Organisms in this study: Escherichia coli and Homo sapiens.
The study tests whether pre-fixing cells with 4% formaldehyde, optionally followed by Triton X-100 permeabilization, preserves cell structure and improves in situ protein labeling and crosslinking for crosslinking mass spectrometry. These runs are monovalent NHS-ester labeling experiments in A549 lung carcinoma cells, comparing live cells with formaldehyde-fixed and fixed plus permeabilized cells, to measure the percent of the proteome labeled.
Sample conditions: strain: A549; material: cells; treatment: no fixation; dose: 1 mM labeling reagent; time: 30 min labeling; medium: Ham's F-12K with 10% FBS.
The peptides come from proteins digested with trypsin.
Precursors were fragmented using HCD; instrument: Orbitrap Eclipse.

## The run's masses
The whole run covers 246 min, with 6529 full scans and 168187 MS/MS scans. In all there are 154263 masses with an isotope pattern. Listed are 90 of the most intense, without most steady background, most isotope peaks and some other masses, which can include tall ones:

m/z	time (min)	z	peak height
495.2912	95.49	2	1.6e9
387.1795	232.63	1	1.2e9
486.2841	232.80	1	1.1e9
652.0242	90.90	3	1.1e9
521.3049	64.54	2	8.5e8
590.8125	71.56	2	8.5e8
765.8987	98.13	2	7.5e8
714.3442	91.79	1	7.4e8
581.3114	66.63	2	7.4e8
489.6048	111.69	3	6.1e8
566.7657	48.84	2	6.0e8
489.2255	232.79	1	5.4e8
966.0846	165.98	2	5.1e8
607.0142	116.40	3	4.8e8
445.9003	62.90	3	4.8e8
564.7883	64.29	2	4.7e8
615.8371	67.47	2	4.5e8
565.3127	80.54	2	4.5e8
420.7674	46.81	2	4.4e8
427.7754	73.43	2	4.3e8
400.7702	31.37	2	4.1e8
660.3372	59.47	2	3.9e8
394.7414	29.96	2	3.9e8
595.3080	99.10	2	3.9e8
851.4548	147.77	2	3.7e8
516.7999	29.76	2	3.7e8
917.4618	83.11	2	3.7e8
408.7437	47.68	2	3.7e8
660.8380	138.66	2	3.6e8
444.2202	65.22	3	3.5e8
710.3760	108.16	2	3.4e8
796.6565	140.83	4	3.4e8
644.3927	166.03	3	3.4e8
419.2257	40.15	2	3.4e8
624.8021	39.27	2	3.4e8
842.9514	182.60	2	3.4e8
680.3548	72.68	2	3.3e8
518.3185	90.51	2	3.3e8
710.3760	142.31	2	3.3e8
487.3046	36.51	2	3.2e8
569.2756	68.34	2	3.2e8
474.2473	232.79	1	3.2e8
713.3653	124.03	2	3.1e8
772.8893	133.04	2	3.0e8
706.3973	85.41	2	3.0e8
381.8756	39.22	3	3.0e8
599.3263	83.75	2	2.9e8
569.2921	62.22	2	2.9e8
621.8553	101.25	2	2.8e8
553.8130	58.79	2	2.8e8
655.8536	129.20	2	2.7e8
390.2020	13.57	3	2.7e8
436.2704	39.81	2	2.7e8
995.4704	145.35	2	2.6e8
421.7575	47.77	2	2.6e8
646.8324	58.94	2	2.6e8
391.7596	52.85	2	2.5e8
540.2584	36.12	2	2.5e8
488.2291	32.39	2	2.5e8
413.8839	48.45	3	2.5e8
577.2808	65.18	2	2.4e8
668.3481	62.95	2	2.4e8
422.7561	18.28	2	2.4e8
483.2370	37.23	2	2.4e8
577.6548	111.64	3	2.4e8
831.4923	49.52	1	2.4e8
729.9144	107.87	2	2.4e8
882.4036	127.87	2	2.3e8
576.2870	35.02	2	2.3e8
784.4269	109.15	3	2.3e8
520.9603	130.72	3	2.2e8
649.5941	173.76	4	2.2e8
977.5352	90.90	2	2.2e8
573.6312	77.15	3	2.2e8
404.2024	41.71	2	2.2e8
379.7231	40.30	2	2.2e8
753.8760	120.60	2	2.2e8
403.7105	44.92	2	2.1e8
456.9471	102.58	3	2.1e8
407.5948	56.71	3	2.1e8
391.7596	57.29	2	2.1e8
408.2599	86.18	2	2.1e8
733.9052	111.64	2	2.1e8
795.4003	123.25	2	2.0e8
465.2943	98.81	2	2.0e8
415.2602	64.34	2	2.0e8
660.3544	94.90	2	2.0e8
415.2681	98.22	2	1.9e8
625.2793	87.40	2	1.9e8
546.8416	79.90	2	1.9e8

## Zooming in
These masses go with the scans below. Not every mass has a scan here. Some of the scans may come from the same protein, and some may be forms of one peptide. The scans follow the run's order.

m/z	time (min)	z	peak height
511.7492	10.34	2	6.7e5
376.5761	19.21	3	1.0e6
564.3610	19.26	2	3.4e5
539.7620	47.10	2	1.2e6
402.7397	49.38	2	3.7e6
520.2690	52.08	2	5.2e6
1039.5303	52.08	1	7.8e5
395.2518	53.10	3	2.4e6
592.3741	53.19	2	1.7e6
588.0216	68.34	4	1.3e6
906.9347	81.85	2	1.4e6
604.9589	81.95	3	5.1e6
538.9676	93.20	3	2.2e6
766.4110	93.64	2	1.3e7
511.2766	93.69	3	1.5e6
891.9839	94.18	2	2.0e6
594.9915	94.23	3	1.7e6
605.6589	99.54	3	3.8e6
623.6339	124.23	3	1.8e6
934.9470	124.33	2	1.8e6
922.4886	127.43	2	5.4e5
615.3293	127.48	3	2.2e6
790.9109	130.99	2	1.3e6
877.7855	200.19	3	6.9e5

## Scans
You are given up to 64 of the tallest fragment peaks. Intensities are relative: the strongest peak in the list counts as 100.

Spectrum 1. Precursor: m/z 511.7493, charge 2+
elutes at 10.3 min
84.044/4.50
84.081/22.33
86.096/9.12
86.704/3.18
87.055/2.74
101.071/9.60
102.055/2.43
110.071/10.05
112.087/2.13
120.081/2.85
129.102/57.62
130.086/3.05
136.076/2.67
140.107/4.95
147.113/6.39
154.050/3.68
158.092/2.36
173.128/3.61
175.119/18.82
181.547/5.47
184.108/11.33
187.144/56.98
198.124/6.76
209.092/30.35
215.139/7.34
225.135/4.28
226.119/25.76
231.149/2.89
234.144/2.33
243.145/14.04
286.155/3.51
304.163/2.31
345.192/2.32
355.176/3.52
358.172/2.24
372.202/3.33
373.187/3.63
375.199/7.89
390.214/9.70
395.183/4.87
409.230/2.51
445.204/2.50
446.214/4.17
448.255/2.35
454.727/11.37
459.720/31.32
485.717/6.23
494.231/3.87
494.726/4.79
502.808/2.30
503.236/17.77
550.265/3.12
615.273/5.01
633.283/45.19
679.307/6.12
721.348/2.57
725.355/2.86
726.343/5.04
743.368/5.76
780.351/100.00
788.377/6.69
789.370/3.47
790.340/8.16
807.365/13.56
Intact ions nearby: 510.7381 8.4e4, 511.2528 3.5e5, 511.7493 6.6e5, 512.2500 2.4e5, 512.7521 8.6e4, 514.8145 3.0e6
Top candidate: NKFEEAER
P(correct): 0.99
Other candidates: n/a
From: Glucosidase 2 subunit beta (PRKCSH, P14314)
Annotated peaks: 84.04 (imm(E-H2O)), 84.08 (imm(K-NH3)), 87.06 (a1), 102.06 (imm(E)), 112.09 (imm(R-NH3)), 120.08 (imm(F)), 158.09 (y1-NH3), 175.12 (y1), 225.14 (b2-H2O), 226.12 (b2-NH3), 243.15 (b2), 304.16 (y2), 358.17 (y3-NH3), 372.20 (b3-H2O), 373.19 (b3-NH3), 375.20 (y3), 390.21 (b3), 446.21 (y7-NH3++), 454.73 (y7++), 503.24 (prec-NH3++), 615.27 (y5-H2O), 633.28 (y5), 780.35 (y6)

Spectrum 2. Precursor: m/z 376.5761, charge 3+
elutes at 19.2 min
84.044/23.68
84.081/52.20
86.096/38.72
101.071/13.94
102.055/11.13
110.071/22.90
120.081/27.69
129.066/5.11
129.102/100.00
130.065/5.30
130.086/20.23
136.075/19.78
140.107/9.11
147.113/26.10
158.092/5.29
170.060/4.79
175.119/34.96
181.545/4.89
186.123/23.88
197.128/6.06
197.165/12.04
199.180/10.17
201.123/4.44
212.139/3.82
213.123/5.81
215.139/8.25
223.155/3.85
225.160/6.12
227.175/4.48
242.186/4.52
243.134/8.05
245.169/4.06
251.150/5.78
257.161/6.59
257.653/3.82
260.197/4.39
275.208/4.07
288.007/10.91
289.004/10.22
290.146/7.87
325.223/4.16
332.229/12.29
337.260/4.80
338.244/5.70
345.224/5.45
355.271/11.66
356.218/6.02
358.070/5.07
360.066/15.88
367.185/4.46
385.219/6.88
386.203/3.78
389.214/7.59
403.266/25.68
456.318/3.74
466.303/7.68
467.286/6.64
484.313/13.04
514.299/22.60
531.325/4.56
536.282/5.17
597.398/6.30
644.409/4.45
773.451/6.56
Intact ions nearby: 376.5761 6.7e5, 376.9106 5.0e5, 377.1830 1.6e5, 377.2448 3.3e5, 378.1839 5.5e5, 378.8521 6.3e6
Top candidate: KLIELQAGKK
P(correct): 0.99
Other candidates: n/a
From: Glucosidase 2 subunit beta (PRKCSH, P14314)
Annotated peaks: 84.04 (imm(E-H2O)), 84.08 (imm(K-NH3)), 86.10 (imm(L/I)), 101.07 (imm(Q)), 102.06 (imm(E)), 129.10 (y1-H2O), 130.09 (y1-NH3), 147.11 (y1), 225.16 (b2-NH3), 242.19 (b2), 257.16 (AGK internal), 257.65 (y5-NH3++), 275.21 (y2), 332.23 (y3), 337.26 (b3-H2O), 338.24 (b3-NH3), 355.27 (b3), 356.22 (LIE internal), 385.22 (QAGK internal), 403.27 (y4), 456.32 (a4), 466.30 (b4-H2O), 467.29 (b4-NH3), 484.31 (b4), 514.30 (y5-NH3), 531.33 (y5), 597.40 (b5), 644.41 (y6), 773.45 (y7)

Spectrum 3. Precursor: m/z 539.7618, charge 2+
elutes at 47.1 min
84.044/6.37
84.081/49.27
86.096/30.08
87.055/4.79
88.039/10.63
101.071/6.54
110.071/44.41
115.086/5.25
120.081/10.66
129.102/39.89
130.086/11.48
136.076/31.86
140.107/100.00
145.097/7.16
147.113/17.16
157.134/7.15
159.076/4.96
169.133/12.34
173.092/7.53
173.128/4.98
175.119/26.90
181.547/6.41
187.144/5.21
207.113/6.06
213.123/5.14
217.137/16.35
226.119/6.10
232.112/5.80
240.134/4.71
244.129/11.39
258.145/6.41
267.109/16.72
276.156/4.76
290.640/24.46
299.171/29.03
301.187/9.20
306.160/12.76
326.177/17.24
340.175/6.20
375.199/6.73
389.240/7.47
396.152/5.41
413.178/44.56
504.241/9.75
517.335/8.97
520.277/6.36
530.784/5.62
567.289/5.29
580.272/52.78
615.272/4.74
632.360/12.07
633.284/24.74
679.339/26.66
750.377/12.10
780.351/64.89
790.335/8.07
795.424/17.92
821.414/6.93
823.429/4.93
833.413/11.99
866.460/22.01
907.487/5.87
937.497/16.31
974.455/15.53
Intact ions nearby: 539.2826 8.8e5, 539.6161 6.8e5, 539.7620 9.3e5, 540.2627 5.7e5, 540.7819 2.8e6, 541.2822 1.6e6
Against scan 1, the neutral mass is about 56.02 Da heavier. Recurring here: that scan's y1, y3, y5 and y6. Shifted by that mass: scan 1's b2 to 299.17.
Top candidate: NK[Propionyl]FEEAER
P(correct): 0.90
Other candidates: n/a
From: Glucosidase 2 subunit beta (PRKCSH, P14314)
Annotated peaks: 84.04 (imm(E-H2O)), 87.06 (a1), 120.08 (imm(F)), 175.12 (y1), 299.17 (b2), 375.20 (y3), 504.24 (y4), 615.27 (y5-H2O), 633.28 (y5), 780.35 (y6)

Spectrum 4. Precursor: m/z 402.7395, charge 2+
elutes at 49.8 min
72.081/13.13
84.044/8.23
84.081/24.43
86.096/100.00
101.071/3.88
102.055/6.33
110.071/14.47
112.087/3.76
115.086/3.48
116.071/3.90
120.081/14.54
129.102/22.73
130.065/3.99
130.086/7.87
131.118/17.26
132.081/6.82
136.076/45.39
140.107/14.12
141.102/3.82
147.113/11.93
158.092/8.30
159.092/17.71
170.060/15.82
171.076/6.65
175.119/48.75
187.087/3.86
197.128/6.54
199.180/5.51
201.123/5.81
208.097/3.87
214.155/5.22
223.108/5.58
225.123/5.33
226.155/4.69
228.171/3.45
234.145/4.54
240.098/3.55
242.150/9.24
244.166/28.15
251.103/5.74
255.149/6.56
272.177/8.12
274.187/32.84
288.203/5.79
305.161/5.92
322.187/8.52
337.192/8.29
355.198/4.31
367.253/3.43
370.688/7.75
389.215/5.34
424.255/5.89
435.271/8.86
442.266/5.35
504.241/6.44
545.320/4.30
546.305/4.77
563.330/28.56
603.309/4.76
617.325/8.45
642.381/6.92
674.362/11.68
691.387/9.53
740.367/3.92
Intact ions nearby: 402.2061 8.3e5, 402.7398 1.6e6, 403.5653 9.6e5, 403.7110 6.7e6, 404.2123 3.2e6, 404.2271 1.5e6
Top candidate: AVAFGK[Propionyl]R
P(correct): 0.55
Other candidates: LQPPPPR (confidence 0.25); something else (confidence 0.20)
The fragments do not clearly separate these candidates.
From: Pleckstrin homology domain-containing family A member 6 (PLEKHA6, Q9Y2H5), if the peptide is right
Annotated peaks, assuming the first: 72.08 (imm(V)), 112.09 (imm(R-NH3)), 120.08 (imm(F)), 158.09 (y1-NH3), 175.12 (y1), 214.16 (a3), 242.15 (b3), 389.22 (b4), 545.32 (y4-H2O), 546.31 (y4-NH3), 563.33 (y4)

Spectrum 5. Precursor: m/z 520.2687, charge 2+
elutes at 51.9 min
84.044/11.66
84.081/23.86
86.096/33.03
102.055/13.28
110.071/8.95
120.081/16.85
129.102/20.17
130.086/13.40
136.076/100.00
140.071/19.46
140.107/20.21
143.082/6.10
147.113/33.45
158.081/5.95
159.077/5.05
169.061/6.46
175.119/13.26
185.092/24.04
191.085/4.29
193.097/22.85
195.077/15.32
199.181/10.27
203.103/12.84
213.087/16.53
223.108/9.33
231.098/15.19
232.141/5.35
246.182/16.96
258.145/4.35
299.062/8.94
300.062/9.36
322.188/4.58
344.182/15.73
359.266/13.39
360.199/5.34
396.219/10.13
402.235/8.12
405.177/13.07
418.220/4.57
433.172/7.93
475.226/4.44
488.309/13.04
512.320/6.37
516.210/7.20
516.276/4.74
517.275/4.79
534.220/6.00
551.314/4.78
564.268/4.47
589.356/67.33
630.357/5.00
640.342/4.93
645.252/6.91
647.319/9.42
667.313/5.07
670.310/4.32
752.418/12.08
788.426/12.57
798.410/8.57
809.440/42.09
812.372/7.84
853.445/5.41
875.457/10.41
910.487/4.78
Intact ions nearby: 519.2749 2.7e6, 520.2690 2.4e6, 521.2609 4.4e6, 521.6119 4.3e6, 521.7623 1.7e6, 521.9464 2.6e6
Top candidate: ETGYTELVK
P(correct): 0.99
Other candidates: n/a
From: Aspartyl/asparaginyl beta-hydroxylase (ASPH, Q12797)
Annotated peaks: 84.04 (imm(E-H2O)), 84.08 (imm(K-NH3)), 86.10 (imm(L/I)), 102.06 (a1), 129.10 (y1-H2O), 130.09 (y1-NH3), 136.08 (imm(Y)), 147.11 (y1), 159.08 (TG internal), 203.10 (a2), 213.09 (b2-H2O), 231.10 (b2), 246.18 (y2), 344.18 (TEL internal), 359.27 (y3), 396.22 (y7-H2O++), 433.17 (b4-H2O), 488.31 (y4), 534.22 (b5-H2O), 589.36 (y5), 752.42 (y6), 809.44 (y7), 910.49 (y8)
Probable second peptide in the scan: YSGTLNLDR (2+), giving 175.12 (y1), 517.28 (y4), 630.36 (y5), 788.43 (y7), 875.46 (y8)

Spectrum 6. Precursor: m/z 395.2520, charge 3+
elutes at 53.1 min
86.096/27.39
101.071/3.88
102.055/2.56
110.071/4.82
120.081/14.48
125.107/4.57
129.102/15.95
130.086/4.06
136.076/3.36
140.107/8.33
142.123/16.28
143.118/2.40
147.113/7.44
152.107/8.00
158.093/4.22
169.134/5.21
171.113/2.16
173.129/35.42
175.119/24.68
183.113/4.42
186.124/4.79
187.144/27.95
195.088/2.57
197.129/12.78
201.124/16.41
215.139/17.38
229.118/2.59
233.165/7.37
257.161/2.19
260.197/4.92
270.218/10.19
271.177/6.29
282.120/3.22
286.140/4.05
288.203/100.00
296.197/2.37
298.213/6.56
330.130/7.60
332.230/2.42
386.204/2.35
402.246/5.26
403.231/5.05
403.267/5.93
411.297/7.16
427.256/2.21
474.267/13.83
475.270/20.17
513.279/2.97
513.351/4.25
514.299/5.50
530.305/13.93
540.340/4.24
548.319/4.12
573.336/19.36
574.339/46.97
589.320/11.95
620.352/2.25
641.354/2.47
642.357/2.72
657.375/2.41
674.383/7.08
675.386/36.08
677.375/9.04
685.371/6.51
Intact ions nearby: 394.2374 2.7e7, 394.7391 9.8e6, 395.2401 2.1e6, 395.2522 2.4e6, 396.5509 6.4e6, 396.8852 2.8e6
Top candidate: K[Propionyl]LIELQAGKK
P(correct): 0.40
Other candidates: something else (confidence 0.60)
From: Glucosidase 2 subunit beta (PRKCSH, P14314), if the peptide is right
Annotated peaks: 86.10 (imm(L/I)), 101.07 (imm(Q)), 102.06 (imm(E)), 129.10 (y1-H2O), 130.09 (y1-NH3), 147.11 (y1), 270.22 (a2), 298.21 (b2), 332.23 (y3), 403.27 (y4), 411.30 (b3), 514.30 (y5-NH3), 540.34 (b4)

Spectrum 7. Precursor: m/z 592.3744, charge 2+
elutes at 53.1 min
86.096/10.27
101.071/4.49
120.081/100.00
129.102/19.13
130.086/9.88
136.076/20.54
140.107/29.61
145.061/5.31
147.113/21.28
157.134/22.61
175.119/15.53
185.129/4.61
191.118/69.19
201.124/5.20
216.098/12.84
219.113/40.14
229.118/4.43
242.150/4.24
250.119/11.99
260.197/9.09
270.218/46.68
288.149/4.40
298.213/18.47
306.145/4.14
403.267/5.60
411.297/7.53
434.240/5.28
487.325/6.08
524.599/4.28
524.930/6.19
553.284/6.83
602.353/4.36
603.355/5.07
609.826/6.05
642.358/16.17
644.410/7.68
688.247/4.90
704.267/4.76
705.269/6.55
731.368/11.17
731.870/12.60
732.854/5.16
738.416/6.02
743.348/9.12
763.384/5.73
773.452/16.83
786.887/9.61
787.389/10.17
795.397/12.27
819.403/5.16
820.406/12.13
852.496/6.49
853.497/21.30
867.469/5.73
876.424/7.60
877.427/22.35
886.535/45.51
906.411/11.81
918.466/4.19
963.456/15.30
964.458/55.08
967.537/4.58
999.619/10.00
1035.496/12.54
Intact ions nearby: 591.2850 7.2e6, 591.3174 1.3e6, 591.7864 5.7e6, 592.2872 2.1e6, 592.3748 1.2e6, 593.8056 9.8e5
Compared with scan 2, the neutral mass is about 56.03 Da heavier. Recurring here: scan 2's y1, y4, y6 and y7. Shifted by that mass: that scan's b2 to 298.21, b3 to 411.30.
Top candidate: K[Propionyl]LIELQAGKK
P(correct): 0.90
Other candidates: n/a
From: Glucosidase 2 subunit beta (PRKCSH, P14314)
Annotated peaks: 86.10 (imm(L/I)), 101.07 (imm(Q)), 129.10 (y1-H2O), 130.09 (y1-NH3), 147.11 (y1), 157.13 (a1), 270.22 (a2), 298.21 (b2), 403.27 (y4), 411.30 (b3), 644.41 (y6), 773.45 (y7), 886.54 (y8), 999.62 (y9)

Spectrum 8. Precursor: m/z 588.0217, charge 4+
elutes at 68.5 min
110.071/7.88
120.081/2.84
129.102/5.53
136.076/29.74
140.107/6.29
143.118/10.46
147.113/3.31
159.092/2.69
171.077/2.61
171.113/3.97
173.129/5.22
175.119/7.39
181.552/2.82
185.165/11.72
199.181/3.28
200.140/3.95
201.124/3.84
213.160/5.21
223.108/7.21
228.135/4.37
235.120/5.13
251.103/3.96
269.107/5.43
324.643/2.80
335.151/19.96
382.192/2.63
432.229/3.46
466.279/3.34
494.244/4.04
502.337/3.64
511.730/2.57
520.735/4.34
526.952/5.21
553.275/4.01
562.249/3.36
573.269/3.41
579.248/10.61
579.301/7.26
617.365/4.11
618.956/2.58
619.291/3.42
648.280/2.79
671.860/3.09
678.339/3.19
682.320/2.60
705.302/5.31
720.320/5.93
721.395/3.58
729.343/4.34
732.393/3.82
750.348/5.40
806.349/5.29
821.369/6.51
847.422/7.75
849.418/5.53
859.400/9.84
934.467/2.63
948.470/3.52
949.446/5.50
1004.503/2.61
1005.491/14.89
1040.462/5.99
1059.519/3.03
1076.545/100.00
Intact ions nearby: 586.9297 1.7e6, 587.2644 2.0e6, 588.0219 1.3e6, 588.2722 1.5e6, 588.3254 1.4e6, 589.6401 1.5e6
Top candidate: YSIMHPGTHVWPHTGPTN[Deamidated]C[Carbamidomethyl]R
P(correct): 0.98
Other candidates: n/a
From: Aspartyl/asparaginyl beta-hydroxylase (ASPH, Q12797)
Annotated peaks: 110.07 (imm(H)), 136.08 (imm(Y)), 159.09 (imm(W)), 175.12 (y1), 223.11 (a2), 251.10 (b2), 324.64 (y5++), 335.15 (y2), 382.19 (IMH internal), 511.73 (y9-H2O++), 520.74 (y9++), 573.27 (y15+++), 618.96 (y16+++), 619.29 (y16+++ M+1), 648.28 (y5), 678.34 (PGTHVW internal), 705.30 (y6), 729.34 (b6), 806.35 (y7), 859.40 (y15++), 1040.46 (y9)

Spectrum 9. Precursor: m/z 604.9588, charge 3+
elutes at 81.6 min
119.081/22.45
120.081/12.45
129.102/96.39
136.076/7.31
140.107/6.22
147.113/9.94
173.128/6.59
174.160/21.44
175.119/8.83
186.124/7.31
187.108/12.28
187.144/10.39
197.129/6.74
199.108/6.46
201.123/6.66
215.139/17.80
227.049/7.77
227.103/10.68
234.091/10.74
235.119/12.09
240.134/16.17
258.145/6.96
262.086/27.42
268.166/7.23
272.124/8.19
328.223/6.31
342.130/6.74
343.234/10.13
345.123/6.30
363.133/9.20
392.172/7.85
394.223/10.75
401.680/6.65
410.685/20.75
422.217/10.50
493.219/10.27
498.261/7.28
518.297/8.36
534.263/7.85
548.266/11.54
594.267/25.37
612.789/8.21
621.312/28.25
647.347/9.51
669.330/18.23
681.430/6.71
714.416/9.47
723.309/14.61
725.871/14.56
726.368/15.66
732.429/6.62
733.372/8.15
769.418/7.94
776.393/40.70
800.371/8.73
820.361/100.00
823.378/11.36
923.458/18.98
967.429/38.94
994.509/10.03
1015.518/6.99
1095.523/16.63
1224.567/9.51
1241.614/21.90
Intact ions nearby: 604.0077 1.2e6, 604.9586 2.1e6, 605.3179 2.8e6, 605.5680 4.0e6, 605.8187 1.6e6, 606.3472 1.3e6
Top candidate: TC[Carbamidomethyl]TLLEKFPETTGC[Carbamidomethyl]R
P(correct): 0.99
Other candidates: n/a
From: Aspartyl/asparaginyl beta-hydroxylase (ASPH, Q12797)
Annotated peaks: 120.08 (imm(F)), 175.12 (y1), 187.14 (TL-CO internal), 197.13 (TL-H2O internal), 199.11 (PE-CO internal), 215.14 (TL internal), 227.10 (PE internal), 234.09 (a2), 240.13 (EK-H2O internal), 258.15 (EK internal), 262.09 (b2), 328.22 (TLL internal), 345.12 (b3-H2O), 363.13 (b3), 392.17 (y3), 401.68 (y7-H2O++), 410.69 (y7++), 493.22 (y4), 518.30 (LEKF internal), 548.27 (y9++), 594.27 (y5), 612.79 (y10++), 669.33 (y11++), 723.31 (y6), 725.87 (y12++), 726.37 (y12++ M+1), 776.39 (y13++), 820.36 (y7), 967.43 (y8), 1095.52 (y9), 1224.57 (y10)
Probable second peptide in the scan: IKPHLMSQELPEDWDKQPVK (4+), giving 147.11 (y1), 343.23 (y3), 714.42 (y6), 1015.52 (y8), 1241.61 (y10)

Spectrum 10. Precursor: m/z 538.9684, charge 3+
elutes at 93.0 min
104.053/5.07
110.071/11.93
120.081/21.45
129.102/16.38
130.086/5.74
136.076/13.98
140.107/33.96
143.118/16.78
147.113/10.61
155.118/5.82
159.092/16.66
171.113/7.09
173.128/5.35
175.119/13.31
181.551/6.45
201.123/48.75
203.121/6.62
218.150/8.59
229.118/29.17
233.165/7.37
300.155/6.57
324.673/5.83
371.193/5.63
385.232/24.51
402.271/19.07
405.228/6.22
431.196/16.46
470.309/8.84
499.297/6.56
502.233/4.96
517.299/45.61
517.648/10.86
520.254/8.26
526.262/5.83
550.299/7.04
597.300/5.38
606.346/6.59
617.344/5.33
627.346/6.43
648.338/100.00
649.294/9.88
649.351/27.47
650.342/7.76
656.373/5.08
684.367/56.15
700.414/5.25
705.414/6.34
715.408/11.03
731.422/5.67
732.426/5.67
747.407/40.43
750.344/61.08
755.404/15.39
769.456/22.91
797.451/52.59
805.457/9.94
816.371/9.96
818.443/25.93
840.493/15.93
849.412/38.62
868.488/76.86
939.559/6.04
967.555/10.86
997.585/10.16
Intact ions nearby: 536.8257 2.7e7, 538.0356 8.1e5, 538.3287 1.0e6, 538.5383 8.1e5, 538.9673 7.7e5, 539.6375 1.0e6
Top candidate: LIRDEGLAVMDK[Propionyl]AK
P(correct): 0.90
Other candidates: n/a
From: Aspartyl/asparaginyl beta-hydroxylase (ASPH, Q12797)
Annotated peaks: 104.05 (imm(M)), 129.10 (y1-H2O), 130.09 (y1-NH3), 143.12 (GL-CO internal), 147.11 (y1), 171.11 (GL internal), 201.12 (y2-NH3), 218.15 (y2), 300.16 (DK[Propionyl] internal), 324.67 (y5++), 371.19 (DK[Propionyl]A internal), 402.27 (y3), 431.20 (MDK[Propionyl] internal), 502.23 (MDK[Propionyl]A internal), 517.30 (y4), 550.30 (y10-H2O++), 627.35 (b5), 648.34 (y5), 656.37 (a6), 684.37 (b6), 747.41 (y6), 769.46 (a7), 797.45 (b7), 818.44 (y7), 840.49 (a8), 868.49 (b8), 939.56 (a9), 967.56 (b9)

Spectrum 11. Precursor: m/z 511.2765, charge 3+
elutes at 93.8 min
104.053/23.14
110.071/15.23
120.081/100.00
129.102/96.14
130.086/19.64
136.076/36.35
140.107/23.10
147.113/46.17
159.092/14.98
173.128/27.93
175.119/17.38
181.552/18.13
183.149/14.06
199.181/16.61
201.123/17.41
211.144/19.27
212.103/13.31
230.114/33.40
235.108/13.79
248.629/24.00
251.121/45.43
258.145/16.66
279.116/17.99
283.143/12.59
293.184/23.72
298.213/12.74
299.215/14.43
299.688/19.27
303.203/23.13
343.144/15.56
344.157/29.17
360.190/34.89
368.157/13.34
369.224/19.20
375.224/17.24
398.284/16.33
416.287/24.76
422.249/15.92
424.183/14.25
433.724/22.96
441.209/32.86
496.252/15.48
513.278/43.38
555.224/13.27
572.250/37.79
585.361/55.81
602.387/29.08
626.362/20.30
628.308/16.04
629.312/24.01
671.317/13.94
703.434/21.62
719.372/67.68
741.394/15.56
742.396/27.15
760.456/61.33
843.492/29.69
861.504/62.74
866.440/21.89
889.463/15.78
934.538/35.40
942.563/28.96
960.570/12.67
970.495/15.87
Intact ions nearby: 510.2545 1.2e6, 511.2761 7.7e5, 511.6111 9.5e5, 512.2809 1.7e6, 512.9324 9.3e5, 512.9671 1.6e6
Top candidate: TQNPMVTGTSVLGVK
P(correct): 0.99
Other candidates: n/a
From: Proteasome subunit beta type-4 (PSMB4, P28070)
Annotated peaks: 104.05 (imm(M)), 129.10 (y1-H2O), 130.09 (y1-NH3), 147.11 (y1), 212.10 (b2-H2O), 230.11 (b2), 258.15 (VTG internal), 293.18 (y6-NH3++), 303.20 (y3), 343.14 (NPM internal), 344.16 (b3), 416.29 (y4), 422.25 (y9-H2O++), 424.18 (b4-NH3), 441.21 (b4), 555.22 (b5-NH3), 572.25 (b5), 585.36 (y6-NH3), 602.39 (y6), 671.32 (b6), 703.43 (y7), 760.46 (y8), 843.49 (y9-H2O), 861.50 (y9), 942.56 (y10-H2O), 960.57 (y10)

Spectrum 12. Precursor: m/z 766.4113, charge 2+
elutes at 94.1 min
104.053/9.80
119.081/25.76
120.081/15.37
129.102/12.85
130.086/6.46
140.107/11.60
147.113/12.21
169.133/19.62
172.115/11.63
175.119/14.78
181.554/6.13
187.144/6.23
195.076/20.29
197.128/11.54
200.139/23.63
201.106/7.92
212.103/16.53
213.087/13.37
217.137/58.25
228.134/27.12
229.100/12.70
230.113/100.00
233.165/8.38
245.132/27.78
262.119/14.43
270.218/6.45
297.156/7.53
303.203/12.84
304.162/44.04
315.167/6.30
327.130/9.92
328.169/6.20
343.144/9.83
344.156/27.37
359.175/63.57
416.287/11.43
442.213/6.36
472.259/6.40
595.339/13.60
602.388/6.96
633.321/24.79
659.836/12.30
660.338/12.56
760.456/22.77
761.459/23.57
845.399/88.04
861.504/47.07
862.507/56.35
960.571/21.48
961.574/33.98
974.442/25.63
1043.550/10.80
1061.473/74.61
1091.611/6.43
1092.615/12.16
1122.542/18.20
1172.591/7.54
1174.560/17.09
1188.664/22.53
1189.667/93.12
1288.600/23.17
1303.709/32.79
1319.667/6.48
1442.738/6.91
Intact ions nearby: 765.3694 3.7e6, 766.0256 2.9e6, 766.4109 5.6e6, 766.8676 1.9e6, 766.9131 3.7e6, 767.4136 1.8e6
Same neutral mass as scan 11, in a different charge state and at about the same time. The peaks in common include that scan's b3, y1, y3, y4, y6, y8, y9 and y10.
Top candidate: TQNPMVTGTSVLGVK
P(correct): 0.99
Other candidates: n/a
From: Proteasome subunit beta type-4 (PSMB4, P28070)
Annotated peaks: 104.05 (imm(M)), 129.10 (y1-H2O), 130.09 (y1-NH3), 147.11 (y1), 212.10 (b2-H2O), 213.09 (b2-NH3), 230.11 (b2), 303.20 (y3), 327.13 (b3-NH3), 328.17 (PMV internal), 343.14 (NPM internal), 344.16 (b3), 416.29 (y4), 442.21 (NPMV internal), 602.39 (y6), 760.46 (y8), 861.50 (y9), 960.57 (y10), 1091.61 (y11), 1188.66 (y12)
Probable second peptide in the scan: MINLSEPDTIDER (2+), giving 175.12 (y1), 245.13 (b2), 304.16 (y2), 359.18 (b3), 472.26 (b4), 633.32 (y5), 845.40 (y7), 974.44 (y8), 1061.47 (y9), 1174.56 (y10), 1288.60 (y11)

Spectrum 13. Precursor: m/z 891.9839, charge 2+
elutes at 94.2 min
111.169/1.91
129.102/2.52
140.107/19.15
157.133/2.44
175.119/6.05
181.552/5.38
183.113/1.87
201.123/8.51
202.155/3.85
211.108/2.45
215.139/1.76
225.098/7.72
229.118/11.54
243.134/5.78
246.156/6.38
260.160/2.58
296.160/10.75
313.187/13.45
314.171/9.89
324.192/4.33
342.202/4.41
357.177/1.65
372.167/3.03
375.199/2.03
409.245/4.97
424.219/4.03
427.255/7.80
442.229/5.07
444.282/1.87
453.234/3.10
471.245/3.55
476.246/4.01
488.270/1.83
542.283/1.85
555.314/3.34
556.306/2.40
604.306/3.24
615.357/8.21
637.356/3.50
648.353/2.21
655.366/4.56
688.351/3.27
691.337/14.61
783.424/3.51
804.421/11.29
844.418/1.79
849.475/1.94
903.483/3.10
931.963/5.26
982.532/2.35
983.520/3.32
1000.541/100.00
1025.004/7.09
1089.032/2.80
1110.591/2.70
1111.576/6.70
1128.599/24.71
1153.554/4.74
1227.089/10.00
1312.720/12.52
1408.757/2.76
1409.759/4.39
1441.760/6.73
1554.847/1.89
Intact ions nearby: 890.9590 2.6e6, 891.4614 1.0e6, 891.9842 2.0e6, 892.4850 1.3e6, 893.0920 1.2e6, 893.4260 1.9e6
Top candidate: EVLEK[Propionyl]QPVLSQTEAR
P(correct): 0.90
Other candidates: n/a
From: Proteasome subunit beta type-4 (PSMB4, P28070)
Annotated peaks: 175.12 (y1), 201.12 (a2), 211.11 (b2-H2O), 215.14 (LE-CO internal), 229.12 (b2), 243.13 (LE internal), 246.16 (y2), 296.16 (EK[Propionyl]-H2O internal), 313.19 (K[Propionyl]Q internal), 314.17 (EK[Propionyl] internal), 324.19 (b3-H2O), 342.20 (b3), 375.20 (y3), 409.25 (LEK[Propionyl]-H2O internal), 424.22 (EK[Propionyl]Q-H2O internal), 427.26 (LEK[Propionyl] internal), 442.23 (EK[Propionyl]Q internal), 453.23 (b4-H2O), 471.25 (b4), 476.25 (y4), 555.31 (LEK[Propionyl]Q internal), 604.31 (y5), 637.36 (b5-H2O), 648.35 (y11-NH3++), 655.37 (b5), 691.34 (y6), 783.42 (b6), 804.42 (y7), 903.48 (y8), 982.53 (y9-H2O), 983.52 (y9-NH3), 1000.54 (y9), 1110.59 (y10-H2O), 1111.58 (y10-NH3), 1128.60 (y10), 1312.72 (y11), 1408.76 (b12), 1409.76 (b12 M+1), 1441.76 (y12), 1554.85 (y13)

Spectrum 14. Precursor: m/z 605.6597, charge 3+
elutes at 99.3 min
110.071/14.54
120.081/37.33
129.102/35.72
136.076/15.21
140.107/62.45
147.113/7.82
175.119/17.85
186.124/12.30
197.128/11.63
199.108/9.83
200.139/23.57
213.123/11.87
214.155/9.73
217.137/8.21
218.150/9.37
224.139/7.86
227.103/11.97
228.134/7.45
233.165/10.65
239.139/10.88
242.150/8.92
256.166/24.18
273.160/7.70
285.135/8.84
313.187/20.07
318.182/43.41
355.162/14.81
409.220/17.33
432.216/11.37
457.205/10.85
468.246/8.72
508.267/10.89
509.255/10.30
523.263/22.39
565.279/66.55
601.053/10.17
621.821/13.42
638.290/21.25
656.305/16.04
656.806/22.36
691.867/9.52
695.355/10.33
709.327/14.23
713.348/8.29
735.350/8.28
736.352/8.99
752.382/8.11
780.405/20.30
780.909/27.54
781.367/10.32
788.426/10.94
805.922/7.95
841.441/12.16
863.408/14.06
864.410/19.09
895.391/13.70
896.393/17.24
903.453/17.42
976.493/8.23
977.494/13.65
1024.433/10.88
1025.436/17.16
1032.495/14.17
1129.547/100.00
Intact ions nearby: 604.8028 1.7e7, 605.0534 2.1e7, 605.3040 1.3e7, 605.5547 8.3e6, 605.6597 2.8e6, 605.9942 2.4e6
Top candidate: AK[Propionyl]GLFLPEDENLREK
P(correct): 0.90
Other candidates: n/a
From: Aspartyl/asparaginyl beta-hydroxylase (ASPH, Q12797)
Annotated peaks: 120.08 (imm(F)), 129.10 (y1-H2O), 147.11 (y1), 239.14 (b2-NH3), 256.17 (b2), 313.19 (b3), 318.18 (GLF internal), 565.28 (y9++), 621.82 (y10++), 695.36 (y11++), 780.41 (y13++), 780.91 (y13++ M+1), 788.43 (y6), 903.45 (y7), 1032.50 (y8), 1129.55 (y9)

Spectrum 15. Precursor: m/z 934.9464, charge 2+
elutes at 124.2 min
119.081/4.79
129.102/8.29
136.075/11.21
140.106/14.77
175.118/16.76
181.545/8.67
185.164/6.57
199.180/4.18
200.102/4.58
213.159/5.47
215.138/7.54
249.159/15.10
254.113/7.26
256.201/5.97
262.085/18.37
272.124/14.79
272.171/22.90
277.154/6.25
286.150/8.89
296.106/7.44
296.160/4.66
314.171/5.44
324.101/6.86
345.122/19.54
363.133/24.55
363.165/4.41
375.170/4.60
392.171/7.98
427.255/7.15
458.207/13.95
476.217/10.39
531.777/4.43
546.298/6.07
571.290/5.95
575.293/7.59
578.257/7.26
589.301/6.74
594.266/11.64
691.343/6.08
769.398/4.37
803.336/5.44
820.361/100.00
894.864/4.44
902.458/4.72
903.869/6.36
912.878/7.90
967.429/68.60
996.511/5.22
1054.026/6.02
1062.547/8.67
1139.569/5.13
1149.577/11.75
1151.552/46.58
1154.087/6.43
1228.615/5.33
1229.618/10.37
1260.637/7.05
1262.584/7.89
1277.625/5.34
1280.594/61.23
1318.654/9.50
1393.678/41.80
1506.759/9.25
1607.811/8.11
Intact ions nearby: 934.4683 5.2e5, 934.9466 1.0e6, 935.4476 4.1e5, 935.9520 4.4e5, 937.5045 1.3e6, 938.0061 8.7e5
Relative to scan 9, this peptide measures about 56.02 Da heavier. The peaks in common include scan 9's b2, b3, y1, y3, y5, y7 and y8. Moved by the same mass: that scan's y9 to 1151.55, y10 to 1280.59.
Top candidate: TC[Carbamidomethyl]TLLEK[Propionyl]FPETTGC[Carbamidomethyl]R
P(correct): 0.90
Other candidates: n/a
From: Aspartyl/asparaginyl beta-hydroxylase (ASPH, Q12797)
Annotated peaks: 175.12 (y1), 215.14 (TL internal), 262.09 (b2), 296.16 (EK[Propionyl]-H2O internal), 314.17 (EK[Propionyl] internal), 345.12 (b3-H2O), 363.13 (b3), 375.17 (C[Carbamidomethyl]TL internal), 392.17 (y3), 427.26 (LEK[Propionyl] internal), 458.21 (b4-H2O), 476.22 (b4), 571.29 (b5-H2O), 589.30 (b5), 594.27 (y5), 803.34 (y7-NH3), 820.36 (y7), 902.46 (b7), 967.43 (y8), 1151.55 (y9), 1262.58 (y10-H2O), 1280.59 (y10), 1393.68 (y11), 1506.76 (y12), 1607.81 (y13)

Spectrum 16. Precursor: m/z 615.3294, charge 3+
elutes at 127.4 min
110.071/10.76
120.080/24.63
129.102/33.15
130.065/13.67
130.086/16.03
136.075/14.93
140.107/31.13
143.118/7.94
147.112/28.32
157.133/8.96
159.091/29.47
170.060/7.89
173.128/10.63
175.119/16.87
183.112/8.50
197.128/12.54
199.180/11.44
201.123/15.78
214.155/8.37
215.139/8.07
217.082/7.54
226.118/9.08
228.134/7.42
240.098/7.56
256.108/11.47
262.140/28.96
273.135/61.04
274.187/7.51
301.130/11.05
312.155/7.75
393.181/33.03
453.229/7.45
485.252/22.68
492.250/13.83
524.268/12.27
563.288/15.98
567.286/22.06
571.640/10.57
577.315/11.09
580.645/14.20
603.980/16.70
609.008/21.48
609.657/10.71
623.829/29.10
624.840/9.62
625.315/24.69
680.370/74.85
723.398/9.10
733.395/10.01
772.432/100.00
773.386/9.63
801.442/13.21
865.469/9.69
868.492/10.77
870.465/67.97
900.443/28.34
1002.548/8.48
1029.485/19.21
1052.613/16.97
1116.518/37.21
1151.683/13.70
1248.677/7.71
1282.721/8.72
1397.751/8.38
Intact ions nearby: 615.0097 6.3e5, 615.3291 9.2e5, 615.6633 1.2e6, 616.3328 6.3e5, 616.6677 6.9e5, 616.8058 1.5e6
Top candidate: NWK[Propionyl]LIRDEGLAVMDK
P(correct): 0.90
Other candidates: n/a
From: Aspartyl/asparaginyl beta-hydroxylase (ASPH, Q12797)
Annotated peaks: 129.10 (y1-H2O), 130.09 (y1-NH3), 147.11 (y1), 159.09 (imm(W)), 262.14 (y2), 273.14 (a2), 301.13 (b2), 393.18 (y3), 485.25 (b3), 492.25 (y4), 563.29 (y5), 567.29 (y10++), 577.32 (y14+++), 609.66 (prec-NH3+++), 623.83 (y11++), 680.37 (y12++), 733.40 (y7), 772.43 (y13++), 865.47 (y14++)

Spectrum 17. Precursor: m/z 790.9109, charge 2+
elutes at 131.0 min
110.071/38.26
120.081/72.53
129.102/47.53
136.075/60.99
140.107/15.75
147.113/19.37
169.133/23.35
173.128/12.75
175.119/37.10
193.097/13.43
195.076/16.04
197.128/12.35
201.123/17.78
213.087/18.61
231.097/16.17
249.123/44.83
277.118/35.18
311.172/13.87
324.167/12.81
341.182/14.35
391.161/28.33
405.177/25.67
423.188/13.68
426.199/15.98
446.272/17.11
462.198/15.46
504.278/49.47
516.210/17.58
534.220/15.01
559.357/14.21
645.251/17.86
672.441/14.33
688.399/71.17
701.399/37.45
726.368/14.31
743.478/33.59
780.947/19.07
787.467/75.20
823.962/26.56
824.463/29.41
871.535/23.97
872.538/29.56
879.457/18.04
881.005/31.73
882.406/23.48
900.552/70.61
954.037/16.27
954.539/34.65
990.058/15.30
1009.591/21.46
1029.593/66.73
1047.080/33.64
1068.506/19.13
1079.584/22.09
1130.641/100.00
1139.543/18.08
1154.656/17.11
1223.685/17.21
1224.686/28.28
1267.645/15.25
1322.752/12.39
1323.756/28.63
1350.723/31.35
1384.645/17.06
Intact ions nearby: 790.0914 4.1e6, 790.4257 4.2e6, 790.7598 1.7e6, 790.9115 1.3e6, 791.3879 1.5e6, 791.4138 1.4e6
Compared with scan 5, the neutral mass is about 541.28 Da heavier. The peaks in common include that scan's b2. Shifted by that mass: that scan's y1 to 688.40 (y5 here), y2 to 787.47 (y6 here), y3 to 900.55 (y7 here), y4 to 1029.59 (y8 here), y5 to 1130.64 (y9 here).
Top candidate: ETGYTELVK[Propionyl]SLER
P(correct): 0.90
Other candidates: n/a
From: Aspartyl/asparaginyl beta-hydroxylase (ASPH, Q12797)
Annotated peaks: 136.08 (imm(Y)), 175.12 (y1), 213.09 (b2-H2O), 231.10 (b2), 423.19 (TGYT internal), 504.28 (y4), 534.22 (b5-H2O), 688.40 (y5), 787.47 (y6), 900.55 (y7), 1029.59 (y8), 1130.64 (y9), 1350.72 (y11)

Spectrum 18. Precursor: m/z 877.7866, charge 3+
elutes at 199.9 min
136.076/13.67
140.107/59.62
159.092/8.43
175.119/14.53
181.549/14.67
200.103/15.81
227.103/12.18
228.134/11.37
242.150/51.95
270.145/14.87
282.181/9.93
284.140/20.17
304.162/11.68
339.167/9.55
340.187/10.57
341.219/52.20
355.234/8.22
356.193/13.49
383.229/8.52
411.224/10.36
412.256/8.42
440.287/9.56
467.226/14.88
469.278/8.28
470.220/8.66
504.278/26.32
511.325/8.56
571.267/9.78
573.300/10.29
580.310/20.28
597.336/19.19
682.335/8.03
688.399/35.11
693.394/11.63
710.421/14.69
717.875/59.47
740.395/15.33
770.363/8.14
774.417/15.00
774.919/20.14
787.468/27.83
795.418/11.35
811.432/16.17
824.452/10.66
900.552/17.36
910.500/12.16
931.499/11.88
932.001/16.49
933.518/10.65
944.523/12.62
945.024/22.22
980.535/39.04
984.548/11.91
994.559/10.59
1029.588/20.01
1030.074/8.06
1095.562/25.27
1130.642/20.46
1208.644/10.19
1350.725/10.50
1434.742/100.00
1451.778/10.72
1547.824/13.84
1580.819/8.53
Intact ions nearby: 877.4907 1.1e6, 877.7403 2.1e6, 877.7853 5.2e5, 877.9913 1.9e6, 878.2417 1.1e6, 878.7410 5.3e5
Against scan 17, the neutral mass is about 1050.53 Da heavier. Shared peaks include that scan's y1, y4, y5, y6, y7, y8, y9 and y11.
Top candidate: AQPWWTPK[Propionyl]ETGYTELVK[Propionyl]SLER
P(correct): 0.90
Other candidates: n/a
From: Aspartyl/asparaginyl beta-hydroxylase (ASPH, Q12797)
Annotated peaks: 136.08 (imm(Y)), 159.09 (imm(W)), 175.12 (y1), 200.10 (b2), 304.16 (y2), 383.23 (TPK[Propionyl] internal), 411.22 (PK[Propionyl]E internal), 470.22 (PWW internal), 504.28 (y4), 571.27 (PWWT internal), 688.40 (y5), 717.88 (y12-NH3++), 770.36 (b6), 787.47 (y6), 900.55 (y7), 931.50 (y15++), 932.00 (y15++ M+1), 1029.59 (y8), 1130.64 (y9), 1350.73 (y11), 1434.74 (y12-NH3), 1451.78 (y12), 1580.82 (y13)

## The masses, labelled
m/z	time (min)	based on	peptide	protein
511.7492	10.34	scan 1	NKFEEAER	PRKCSH
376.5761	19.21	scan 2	KLIELQAGKK	PRKCSH
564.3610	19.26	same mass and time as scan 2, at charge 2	KLIELQAGKK	PRKCSH
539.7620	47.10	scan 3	NK[Propionyl]FEEAER	PRKCSH
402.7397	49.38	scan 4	AVAFGK[Propionyl]R (uncertain)	PLEKHA6, if the peptide is right
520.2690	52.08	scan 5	ETGYTELVK	ASPH
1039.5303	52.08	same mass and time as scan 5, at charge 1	ETGYTELVK	ASPH
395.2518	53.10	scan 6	K[Propionyl]LIELQAGKK (only a guess)	PRKCSH, if the peptide is right
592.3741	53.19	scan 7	K[Propionyl]LIELQAGKK	PRKCSH
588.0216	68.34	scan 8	YSIMHPGTHVWPHTGPTN[Deamidated]C[Carbamidomethyl]R	ASPH
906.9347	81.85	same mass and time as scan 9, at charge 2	TC[Carbamidomethyl]TLLEKFPETTGC[Carbamidomethyl]R	ASPH
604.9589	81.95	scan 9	TC[Carbamidomethyl]TLLEKFPETTGC[Carbamidomethyl]R	ASPH
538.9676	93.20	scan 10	LIRDEGLAVMDK[Propionyl]AK	ASPH
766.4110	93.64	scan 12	TQNPMVTGTSVLGVK	PSMB4
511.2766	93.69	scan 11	TQNPMVTGTSVLGVK	PSMB4
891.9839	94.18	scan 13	EVLEK[Propionyl]QPVLSQTEAR	PSMB4
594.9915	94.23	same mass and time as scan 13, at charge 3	EVLEK[Propionyl]QPVLSQTEAR	PSMB4
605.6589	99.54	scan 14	AK[Propionyl]GLFLPEDENLREK	ASPH
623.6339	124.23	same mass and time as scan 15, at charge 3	TC[Carbamidomethyl]TLLEK[Propionyl]FPETTGC[Carbamidomethyl]R	ASPH
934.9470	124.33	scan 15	TC[Carbamidomethyl]TLLEK[Propionyl]FPETTGC[Carbamidomethyl]R	ASPH
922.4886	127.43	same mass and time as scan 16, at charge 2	NWK[Propionyl]LIRDEGLAVMDK	ASPH
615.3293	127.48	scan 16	NWK[Propionyl]LIRDEGLAVMDK	ASPH
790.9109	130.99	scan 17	ETGYTELVK[Propionyl]SLER	ASPH
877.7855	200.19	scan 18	AQPWWTPK[Propionyl]ETGYTELVK[Propionyl]SLER	ASPH

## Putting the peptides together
- Scans 1, 2, 3 and 7: 2 peptides of Glucosidase 2 subunit beta (PRKCSH, P14314). These scans cover residues 158-167 and 375-382 of its 528 residues. Scan 6 may belong here too.
- Scans 5, 8, 9, 10, 14, 15, 16, 17 and 18: 8 peptides of Aspartyl/asparaginyl beta-hydroxylase (ASPH, Q12797). These scans cover residues 572-622, 647-661 and 667-686 of its 758 residues.
- Scans 11, 12 and 13: 2 peptides of Proteasome subunit beta type-4 (PSMB4, P28070). These scans cover residues 46-60 and 197-211 of its 264 residues.